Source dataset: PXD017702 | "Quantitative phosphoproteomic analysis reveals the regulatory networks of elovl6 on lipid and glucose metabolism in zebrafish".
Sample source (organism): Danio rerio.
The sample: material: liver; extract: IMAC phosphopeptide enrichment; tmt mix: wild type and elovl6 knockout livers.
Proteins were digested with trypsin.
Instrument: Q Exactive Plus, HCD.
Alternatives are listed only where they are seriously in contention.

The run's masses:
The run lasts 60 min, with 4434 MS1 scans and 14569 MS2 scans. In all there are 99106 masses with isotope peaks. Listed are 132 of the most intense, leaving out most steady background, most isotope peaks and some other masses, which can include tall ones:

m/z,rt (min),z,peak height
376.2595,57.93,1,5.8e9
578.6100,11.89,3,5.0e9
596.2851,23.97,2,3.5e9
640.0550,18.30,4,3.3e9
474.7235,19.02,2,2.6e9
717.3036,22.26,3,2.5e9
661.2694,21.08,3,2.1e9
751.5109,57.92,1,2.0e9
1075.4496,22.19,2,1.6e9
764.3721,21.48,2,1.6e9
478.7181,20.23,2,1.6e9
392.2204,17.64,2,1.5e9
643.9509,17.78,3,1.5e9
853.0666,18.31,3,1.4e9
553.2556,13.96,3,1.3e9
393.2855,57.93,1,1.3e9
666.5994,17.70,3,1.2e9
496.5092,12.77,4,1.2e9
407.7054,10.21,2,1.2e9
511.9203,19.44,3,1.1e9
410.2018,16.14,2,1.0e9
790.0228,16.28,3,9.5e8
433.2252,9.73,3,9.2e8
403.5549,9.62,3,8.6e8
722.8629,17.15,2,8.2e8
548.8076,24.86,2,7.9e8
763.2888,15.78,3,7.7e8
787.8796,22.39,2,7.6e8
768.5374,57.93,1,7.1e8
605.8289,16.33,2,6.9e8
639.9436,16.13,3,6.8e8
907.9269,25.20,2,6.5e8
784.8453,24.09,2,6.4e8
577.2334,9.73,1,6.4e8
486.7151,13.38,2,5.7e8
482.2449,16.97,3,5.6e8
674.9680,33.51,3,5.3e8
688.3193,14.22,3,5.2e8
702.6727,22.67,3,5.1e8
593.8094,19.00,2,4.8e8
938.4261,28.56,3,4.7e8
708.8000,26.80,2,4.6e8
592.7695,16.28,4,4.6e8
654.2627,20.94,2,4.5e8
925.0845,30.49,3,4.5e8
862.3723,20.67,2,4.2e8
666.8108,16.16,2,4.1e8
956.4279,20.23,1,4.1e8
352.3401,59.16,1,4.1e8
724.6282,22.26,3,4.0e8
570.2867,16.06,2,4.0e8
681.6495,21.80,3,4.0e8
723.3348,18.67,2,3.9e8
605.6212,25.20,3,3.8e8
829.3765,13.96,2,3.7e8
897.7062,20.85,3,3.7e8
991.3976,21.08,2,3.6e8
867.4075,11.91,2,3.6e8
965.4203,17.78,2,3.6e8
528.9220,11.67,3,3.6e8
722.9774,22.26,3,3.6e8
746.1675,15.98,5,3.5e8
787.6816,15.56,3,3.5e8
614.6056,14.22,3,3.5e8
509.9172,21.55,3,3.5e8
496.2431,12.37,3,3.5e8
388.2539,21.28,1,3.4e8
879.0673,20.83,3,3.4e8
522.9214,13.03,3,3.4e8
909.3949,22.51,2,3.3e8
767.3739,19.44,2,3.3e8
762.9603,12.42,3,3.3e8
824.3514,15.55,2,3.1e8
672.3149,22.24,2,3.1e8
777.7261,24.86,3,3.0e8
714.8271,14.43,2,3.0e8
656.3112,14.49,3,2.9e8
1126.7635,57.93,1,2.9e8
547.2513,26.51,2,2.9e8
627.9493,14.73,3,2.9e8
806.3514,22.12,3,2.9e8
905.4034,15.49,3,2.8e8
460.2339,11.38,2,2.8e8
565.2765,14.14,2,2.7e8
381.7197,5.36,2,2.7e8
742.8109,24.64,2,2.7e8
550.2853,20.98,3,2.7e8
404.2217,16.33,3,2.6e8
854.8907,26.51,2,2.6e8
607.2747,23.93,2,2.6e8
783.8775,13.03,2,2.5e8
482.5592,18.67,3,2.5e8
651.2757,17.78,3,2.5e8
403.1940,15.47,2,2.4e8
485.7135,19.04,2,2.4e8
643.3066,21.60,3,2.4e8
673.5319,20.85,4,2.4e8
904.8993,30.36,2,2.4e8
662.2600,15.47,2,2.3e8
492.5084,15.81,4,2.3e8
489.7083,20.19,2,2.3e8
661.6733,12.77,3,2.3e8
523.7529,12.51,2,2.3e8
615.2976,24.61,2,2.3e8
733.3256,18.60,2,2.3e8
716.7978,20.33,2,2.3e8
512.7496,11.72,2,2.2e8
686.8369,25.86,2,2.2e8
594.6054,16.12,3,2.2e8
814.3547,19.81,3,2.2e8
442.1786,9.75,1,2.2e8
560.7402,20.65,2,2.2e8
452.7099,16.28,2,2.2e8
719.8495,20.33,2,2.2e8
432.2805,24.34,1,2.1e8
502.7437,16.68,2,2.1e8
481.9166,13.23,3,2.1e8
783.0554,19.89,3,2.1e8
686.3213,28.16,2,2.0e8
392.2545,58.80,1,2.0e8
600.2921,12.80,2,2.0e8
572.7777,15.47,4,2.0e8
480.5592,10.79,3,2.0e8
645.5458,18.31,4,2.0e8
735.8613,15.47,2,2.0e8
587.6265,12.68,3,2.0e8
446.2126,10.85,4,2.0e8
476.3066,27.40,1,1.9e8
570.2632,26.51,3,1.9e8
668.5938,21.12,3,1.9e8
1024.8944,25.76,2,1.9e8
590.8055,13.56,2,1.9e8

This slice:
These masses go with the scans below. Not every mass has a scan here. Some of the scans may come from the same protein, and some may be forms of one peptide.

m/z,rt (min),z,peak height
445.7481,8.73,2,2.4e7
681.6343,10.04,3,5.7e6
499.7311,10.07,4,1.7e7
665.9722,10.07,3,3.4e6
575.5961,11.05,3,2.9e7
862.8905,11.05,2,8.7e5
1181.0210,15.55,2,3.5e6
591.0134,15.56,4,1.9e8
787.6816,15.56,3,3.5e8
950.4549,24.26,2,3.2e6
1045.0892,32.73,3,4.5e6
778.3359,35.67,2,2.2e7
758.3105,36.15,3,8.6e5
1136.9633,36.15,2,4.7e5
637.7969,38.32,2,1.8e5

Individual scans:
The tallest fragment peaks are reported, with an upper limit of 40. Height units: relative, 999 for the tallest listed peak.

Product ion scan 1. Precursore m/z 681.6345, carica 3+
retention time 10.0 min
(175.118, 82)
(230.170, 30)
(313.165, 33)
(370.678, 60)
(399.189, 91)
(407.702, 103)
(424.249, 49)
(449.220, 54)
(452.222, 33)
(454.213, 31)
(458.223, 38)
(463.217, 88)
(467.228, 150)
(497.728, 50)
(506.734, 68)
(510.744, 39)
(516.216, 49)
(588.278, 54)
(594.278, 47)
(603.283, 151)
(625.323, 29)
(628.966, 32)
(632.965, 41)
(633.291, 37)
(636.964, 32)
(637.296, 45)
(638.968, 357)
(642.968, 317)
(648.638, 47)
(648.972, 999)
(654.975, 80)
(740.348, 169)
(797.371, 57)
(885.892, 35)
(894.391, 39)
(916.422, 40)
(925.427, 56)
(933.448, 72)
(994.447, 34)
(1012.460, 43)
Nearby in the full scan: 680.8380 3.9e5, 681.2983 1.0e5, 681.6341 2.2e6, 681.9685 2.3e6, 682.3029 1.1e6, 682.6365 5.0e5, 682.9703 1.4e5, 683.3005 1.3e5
Peak annotations: [(648.972, "parent-H3PO4^3"), (740.348, "b5"), (603.283, "y11-H3PO4^2"), (467.228, "y8-H3PO4^2"), (399.189, "b6^2"), (463.217, "b7^2"), (175.118, "y1"), (933.448, "y8-H3PO4"), (506.734, "b8^2"), (370.678, "b5^2"), (797.371, "b6"), (925.427, "b7"), (497.728, "b8-H2O^2"), (516.216, "y8^2"), (424.249, "b2"), (1012.460, "b8"), (510.744, "y9-H3PO4^2"), (885.892, "b15-H3PO4^2"), (994.447, "b8-H2O"), (313.165, "b4^2"), (454.213, "b7-H2O^2"), (230.170, "intact tag"), (625.323, "b4")]
Ranking: {"(tmt)-GHSNDGQSPGYSS(ph)RER": "50%", "(tmt)-GHSNDGQSPGYS(ph)SRER": "40%"}
These differ only in where the modification sits.

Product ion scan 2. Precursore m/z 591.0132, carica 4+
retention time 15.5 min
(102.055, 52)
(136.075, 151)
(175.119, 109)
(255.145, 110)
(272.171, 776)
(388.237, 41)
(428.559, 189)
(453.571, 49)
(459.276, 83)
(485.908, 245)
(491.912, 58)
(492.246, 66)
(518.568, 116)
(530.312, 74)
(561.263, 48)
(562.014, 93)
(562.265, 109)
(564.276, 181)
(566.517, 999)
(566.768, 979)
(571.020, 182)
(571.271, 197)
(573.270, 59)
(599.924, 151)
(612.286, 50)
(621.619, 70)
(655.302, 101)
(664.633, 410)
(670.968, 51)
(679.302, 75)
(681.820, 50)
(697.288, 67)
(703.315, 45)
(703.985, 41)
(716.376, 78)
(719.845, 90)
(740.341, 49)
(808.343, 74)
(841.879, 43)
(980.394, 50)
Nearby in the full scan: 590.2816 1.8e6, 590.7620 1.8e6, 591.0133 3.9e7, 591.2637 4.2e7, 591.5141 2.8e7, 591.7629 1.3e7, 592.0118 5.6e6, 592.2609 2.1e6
Peak annotations: [(566.517, "parent-H3PO4^4"), (566.768, "parent-H3PO4^4 13C"), (272.171, "y2"), (564.276, "y4"), (136.075, "Imm-Y"), (599.924, "b15^3"), (518.568, "b13^3"), (255.145, "y2-NH3"), (175.119, "y1"), (459.276, "b3"), (716.376, "b6"), (679.302, "y5"), (530.312, "b4"), (808.343, "y6"), (697.288, "b17^3"), (102.055, "Imm-E"), (980.394, "y8"), (388.237, "b2")]
Ranking: {"(tmt)-SAAAADRERGS(ph)GDEDYEPR": "99%"}

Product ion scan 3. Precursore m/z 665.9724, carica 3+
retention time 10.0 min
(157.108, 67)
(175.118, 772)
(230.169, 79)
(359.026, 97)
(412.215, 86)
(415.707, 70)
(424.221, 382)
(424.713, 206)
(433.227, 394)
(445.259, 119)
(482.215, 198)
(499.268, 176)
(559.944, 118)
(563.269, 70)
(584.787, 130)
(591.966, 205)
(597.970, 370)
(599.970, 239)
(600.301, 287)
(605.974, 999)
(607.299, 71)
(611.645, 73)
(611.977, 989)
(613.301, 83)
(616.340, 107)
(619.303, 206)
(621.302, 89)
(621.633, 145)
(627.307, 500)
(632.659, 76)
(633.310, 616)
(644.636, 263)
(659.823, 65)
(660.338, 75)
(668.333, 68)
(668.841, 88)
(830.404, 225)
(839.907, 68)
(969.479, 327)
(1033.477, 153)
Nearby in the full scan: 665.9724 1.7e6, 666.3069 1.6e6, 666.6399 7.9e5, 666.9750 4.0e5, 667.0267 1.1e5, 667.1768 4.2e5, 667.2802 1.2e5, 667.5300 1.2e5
Peak annotations: [(175.118, "y1"), (633.310, "parent-H3PO4^3"), (433.227, "y7-H3PO4^2"), (969.479, "b7-CH4SO"), (644.636, "parent-CH4SO^3"), (482.215, "y7^2"), (499.268, "b3-CH4SO"), (1033.477, "b7"), (230.169, "intact tag"), (563.269, "b3"), (668.333, "y11-H3PO4^2"), (157.108, "y1-H2O")]
Ranking: {"(tmt)-AM(ox)DQNIDGHRS(ph)RDR": "60%"}

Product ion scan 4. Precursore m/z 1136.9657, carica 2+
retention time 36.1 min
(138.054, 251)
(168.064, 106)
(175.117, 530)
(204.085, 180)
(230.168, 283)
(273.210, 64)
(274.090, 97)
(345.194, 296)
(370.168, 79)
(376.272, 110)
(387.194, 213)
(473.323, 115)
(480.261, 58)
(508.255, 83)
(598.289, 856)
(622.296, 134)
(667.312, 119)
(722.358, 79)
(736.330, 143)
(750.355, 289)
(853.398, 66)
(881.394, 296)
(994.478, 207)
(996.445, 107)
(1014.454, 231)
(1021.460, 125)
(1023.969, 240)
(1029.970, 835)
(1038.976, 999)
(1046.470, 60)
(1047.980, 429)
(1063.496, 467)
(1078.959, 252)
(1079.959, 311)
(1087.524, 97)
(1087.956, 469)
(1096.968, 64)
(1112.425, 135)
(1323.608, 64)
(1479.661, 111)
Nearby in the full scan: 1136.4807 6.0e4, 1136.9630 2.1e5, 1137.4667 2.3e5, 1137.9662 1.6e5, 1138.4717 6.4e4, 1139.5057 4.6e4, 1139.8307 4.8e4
Peak annotations: [(598.289, "y5"), (175.117, "y1"), (1087.956, "parent-H3PO4^2"), (1063.496, "b7-H3PO4"), (881.394, "b5"), (345.194, "b1"), (750.355, "b4"), (230.168, "intact tag"), (1014.454, "y9-H3PO4"), (387.194, "y3"), (994.478, "b6"), (1112.425, "y9"), (622.296, "b3"), (667.312, "y6-H3PO4"), (508.255, "b2"), (722.358, "a4"), (370.168, "y3-NH3"), (853.398, "a5"), (1323.608, "b9-H3PO4"), (480.261, "a2")]
Ranking: {"(tmt)-DYNQMIS(ph)PYSS(ph)PNPDR": "95%"}

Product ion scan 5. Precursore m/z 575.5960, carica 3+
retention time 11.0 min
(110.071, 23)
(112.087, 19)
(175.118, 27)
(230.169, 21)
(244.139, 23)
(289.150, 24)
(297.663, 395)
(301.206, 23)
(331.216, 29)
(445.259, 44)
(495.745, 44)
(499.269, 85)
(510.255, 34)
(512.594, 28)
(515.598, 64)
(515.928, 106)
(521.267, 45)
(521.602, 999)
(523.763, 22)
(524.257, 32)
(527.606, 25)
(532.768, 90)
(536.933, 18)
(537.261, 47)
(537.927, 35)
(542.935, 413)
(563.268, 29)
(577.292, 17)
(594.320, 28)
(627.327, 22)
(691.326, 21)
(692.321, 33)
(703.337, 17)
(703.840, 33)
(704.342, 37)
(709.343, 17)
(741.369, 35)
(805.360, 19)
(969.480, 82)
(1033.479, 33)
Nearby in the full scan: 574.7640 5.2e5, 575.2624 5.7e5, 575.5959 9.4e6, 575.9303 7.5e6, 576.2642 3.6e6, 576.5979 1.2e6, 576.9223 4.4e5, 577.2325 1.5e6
Peak annotations: [(542.935, "parent-H3PO4^3"), (297.663, "y5-H3PO4^2"), (532.768, "y9-H3PO4^2"), (499.269, "b3-CH4SO"), (969.480, "b7-CH4SO"), (741.369, "b5-CH4SO"), (1033.479, "b7"), (563.268, "b3"), (594.320, "y5-H3PO4"), (175.118, "y1"), (110.071, "Imm-H"), (301.206, "b1"), (244.139, "y2-H3PO4"), (627.327, "b4-CH4SO"), (230.169, "intact tag"), (691.326, "b4"), (112.087, "Imm-R-NH3"), (805.360, "b5"), (709.343, "y6-H3PO4")]
Ranking: {"(tmt)-AM(ox)DQNIDGHRS(ph)R": "99%"}

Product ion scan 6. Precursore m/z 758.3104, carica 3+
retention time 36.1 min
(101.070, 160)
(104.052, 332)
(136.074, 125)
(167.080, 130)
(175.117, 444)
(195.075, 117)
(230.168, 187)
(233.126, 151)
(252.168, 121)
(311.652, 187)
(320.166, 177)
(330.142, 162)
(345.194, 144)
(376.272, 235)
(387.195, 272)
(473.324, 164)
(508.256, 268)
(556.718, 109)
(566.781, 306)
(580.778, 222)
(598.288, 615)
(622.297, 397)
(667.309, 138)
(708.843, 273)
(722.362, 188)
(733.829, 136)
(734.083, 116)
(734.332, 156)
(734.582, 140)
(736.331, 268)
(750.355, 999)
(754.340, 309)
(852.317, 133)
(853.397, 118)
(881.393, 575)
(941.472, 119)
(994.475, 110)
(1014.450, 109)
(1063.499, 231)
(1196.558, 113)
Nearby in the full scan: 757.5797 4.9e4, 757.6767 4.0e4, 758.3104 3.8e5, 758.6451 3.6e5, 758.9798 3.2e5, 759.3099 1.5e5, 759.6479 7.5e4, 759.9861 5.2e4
The same neutral mass as scan 4, in a different charge state and at about the same time. Shared peaks include that scan's b2, b3, b4, b5, b6, y1, y3 and y5.
Peak annotations: [(750.355, "b4"), (598.288, "y5"), (881.393, "b5"), (175.117, "y1"), (622.297, "b3"), (104.052, "Imm-M"), (754.340, "y7-H3PO4"), (387.195, "y3"), (508.256, "b2"), (1063.499, "b7-H3PO4"), (722.362, "a4"), (230.168, "intact tag"), (101.070, "Imm-Q"), (345.194, "b1"), (667.309, "y6-H3PO4"), (852.317, "y7"), (136.074, "Imm-Y"), (853.397, "a5"), (994.475, "b6"), (556.718, "y9^2"), (1014.450, "y9-H3PO4")]
Ranking: {"(tmt)-DYNQMIS(ph)PYSS(ph)PNPDR": "98%"}

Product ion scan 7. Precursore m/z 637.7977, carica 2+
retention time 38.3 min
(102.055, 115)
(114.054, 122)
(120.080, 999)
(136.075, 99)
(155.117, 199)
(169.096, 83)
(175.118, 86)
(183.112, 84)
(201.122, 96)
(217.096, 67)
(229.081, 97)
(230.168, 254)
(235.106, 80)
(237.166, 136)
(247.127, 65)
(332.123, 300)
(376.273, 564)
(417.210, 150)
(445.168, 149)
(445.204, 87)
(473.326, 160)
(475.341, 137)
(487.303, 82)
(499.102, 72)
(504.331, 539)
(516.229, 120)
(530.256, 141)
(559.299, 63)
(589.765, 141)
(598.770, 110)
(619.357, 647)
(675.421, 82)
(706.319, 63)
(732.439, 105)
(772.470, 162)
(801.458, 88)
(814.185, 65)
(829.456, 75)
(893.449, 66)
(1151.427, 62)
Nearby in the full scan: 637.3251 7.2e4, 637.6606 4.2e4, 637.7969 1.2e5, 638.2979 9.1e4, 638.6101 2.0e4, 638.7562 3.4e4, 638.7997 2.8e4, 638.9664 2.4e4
Peak annotations: [(120.080, "Imm-F"), (619.357, "y3"), (376.273, "y1"), (504.331, "y2"), (230.168, "intact tag"), (445.168, "b4-H3PO4"), (114.054, "b1"), (732.439, "y4"), (229.081, "b2"), (801.458, "y5-H3PO4"), (487.303, "y2-NH3")]
Ranking: {"(ac)-ADFS(ph)IDQK(tmt)": "98%"}

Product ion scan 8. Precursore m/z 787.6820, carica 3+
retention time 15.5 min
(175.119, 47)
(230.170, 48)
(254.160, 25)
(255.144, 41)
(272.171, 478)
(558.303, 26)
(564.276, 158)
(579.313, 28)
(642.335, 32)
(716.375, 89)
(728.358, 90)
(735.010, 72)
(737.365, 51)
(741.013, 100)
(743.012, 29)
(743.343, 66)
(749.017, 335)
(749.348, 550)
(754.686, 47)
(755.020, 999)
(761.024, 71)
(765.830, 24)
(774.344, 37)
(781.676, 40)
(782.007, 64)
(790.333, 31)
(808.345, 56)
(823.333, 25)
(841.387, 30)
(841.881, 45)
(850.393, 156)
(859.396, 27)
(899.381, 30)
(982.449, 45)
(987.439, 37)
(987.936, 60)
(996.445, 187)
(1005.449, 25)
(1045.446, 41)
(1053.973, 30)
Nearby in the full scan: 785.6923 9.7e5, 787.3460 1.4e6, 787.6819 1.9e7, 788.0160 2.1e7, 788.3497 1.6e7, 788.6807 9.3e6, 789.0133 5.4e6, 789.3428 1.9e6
Same neutral mass as scan 2, at another charge and at about the same time. Shared peaks include that scan's b6, y1, y2, y4 and y6.
Peak annotations: [(755.020, "parent-H3PO4^3"), (272.171, "y2"), (996.445, "b17-H3PO4^2"), (564.276, "y4"), (850.393, "b15-H3PO4^2"), (728.358, "b13-H3PO4^2"), (716.375, "b6"), (782.007, "parent-NH3^3"), (808.345, "y6"), (230.170, "intact tag"), (175.119, "y1"), (255.144, "y2-NH3"), (781.676, "parent-H2O^3"), (774.344, "y13-H3PO4^2"), (642.335, "b11-H3PO4^2"), (790.333, "y6-H2O"), (899.381, "b15^2"), (579.313, "b9^2"), (254.160, "y2-H2O"), (823.333, "y13^2")]
Ranking: {"(tmt)-SAAAADRERGS(ph)GDEDYEPR": "90%"}

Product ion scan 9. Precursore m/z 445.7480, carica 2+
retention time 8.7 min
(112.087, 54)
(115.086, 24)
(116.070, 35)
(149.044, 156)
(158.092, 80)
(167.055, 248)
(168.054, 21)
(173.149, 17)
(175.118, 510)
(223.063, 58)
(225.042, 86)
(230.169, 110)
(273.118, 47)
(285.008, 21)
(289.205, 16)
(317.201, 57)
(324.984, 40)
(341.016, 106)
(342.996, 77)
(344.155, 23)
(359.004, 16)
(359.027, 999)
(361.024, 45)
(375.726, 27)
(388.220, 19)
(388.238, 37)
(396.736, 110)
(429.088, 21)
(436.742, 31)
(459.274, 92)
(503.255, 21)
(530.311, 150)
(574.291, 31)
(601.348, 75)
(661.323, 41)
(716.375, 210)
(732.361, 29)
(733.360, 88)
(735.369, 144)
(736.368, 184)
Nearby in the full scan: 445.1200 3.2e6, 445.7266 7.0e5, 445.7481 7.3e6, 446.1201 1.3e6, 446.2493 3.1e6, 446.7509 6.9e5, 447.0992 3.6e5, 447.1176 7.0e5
Against scan 2, the neutral mass is about 1470.54 Da lighter. Recurring here: that scan's b2, b3, b4, b6 and y1.
Peak annotations: [(175.118, "y1"), (716.375, "b6"), (530.311, "b4"), (230.169, "intact tag"), (459.274, "b3"), (158.092, "y1-NH3"), (601.348, "b5"), (317.201, "b1"), (112.087, "Imm-R-NH3"), (273.118, "y2-NH3"), (388.238, "b2"), (574.291, "y6"), (436.742, "parent-H2O^2"), (344.155, "y3-NH3"), (503.255, "y5"), (289.205, "a1")]
Ranking: {"(tmt)-SAAAADR": "90%"}

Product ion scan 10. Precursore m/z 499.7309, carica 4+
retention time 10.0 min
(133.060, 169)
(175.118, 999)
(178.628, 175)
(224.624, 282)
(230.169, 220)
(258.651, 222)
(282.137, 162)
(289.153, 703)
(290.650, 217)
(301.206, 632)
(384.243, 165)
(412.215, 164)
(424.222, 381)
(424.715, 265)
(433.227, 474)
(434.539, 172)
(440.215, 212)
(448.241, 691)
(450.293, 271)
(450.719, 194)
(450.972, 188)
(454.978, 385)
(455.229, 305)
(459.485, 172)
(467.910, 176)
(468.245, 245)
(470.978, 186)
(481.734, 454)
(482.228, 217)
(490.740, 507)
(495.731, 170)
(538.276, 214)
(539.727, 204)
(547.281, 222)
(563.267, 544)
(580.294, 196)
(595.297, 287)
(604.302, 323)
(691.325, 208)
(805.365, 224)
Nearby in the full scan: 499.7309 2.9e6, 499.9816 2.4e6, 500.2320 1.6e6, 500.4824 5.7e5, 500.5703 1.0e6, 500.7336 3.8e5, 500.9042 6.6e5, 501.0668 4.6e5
Compared with scan 5, this peptide measures about 271.13 Da heavier. Recurring here: that scan's b1, b3, b4, b5 and y1.
Peak annotations: [(175.118, "y1"), (448.241, "b2"), (301.206, "b1"), (563.267, "b3"), (490.740, "y8-H3PO4^2"), (433.227, "y7-H3PO4^2"), (604.302, "y10-H3PO4^2"), (805.365, "b5"), (547.281, "y9-H3PO4^2"), (230.169, "intact tag"), (691.325, "b4"), (539.727, "y8^2"), (384.243, "b2-CH4SO")]
Ranking: {"(tmt)-AM(ox)DQNIDGHRS(ph)RDR": "99%"}

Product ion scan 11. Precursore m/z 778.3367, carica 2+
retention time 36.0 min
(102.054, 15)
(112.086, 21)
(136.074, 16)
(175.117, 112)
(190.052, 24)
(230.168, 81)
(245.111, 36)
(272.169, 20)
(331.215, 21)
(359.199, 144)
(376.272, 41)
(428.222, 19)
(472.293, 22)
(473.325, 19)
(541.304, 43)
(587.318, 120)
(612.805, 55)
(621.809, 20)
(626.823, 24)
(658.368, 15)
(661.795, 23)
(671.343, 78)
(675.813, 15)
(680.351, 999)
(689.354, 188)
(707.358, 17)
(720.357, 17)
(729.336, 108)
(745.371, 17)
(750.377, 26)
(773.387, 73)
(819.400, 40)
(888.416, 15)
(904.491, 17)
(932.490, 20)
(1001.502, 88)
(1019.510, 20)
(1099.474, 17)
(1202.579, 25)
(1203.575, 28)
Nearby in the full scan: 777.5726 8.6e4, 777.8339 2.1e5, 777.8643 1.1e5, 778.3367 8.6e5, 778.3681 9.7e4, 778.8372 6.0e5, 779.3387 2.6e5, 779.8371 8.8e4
Peak annotations: [(359.199, "y3"), (587.318, "b3"), (175.117, "y1"), (729.336, "parent-H3PO4^2"), (230.168, "intact tag"), (541.304, "y5-H3PO4"), (819.400, "b5-H3PO4"), (750.377, "b4"), (472.293, "b2"), (331.215, "a1"), (112.086, "Imm-R-NH3"), (932.490, "b6-H3PO4"), (428.222, "y4-H3PO4"), (1099.474, "b7-H3PO4"), (136.074, "Imm-Y"), (102.054, "Imm-E")]
Ranking: {"(tmt)-ELDYS(ph)LS(ph)PSR": "60%"}

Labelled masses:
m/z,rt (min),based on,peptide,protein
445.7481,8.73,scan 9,(tmt)-SAAAADR,golph3a
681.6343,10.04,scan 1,(tmt)-GHSNDGQSPGYSS(ph)RER (site uncertain),ccdc50a
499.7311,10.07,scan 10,(tmt)-AM(ox)DQNIDGHRS(ph)RDR,ccdc50a
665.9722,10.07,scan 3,(tmt)-AM(ox)DQNIDGHRS(ph)RDR (uncertain),"ccdc50a, if the peptide is right"
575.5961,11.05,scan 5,(tmt)-AM(ox)DQNIDGHRS(ph)R,ccdc50a
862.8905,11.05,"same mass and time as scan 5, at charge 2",(tmt)-AM(ox)DQNIDGHRS(ph)R,ccdc50a
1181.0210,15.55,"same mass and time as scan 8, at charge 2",(tmt)-SAAAADRERGS(ph)GDEDYEPR,golph3a
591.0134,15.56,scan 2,(tmt)-SAAAADRERGS(ph)GDEDYEPR,golph3a
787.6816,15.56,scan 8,(tmt)-SAAAADRERGS(ph)GDEDYEPR,golph3a
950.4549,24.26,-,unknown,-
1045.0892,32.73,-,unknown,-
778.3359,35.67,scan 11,(tmt)-ELDYS(ph)LS(ph)PSR (uncertain),"ccdc50a, if the peptide is right"
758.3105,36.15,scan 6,(tmt)-DYNQMIS(ph)PYSS(ph)PNPDR,ccdc50a
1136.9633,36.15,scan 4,(tmt)-DYNQMIS(ph)PYSS(ph)PNPDR,ccdc50a
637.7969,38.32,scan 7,(ac)-ADFS(ph)IDQK(tmt),ccdc50a

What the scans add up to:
- Scans 1, 4, 5, 6, 7 and 10: 5 peptides of Coiled-coil domain-containing protein 50 isoform 1 (ccdc50a, A0AB13A9X1). These scans cover residues 2-9, 171-186, 327-340 and 401-416 of its 581 residues. Scans 3 and 11 may belong here too.
- Scans 2, 8 and 9: 2 peptides of Golgi phosphoprotein 3 (golph3a, Q503S3). These scans cover residues 21-39 of its 295 residues.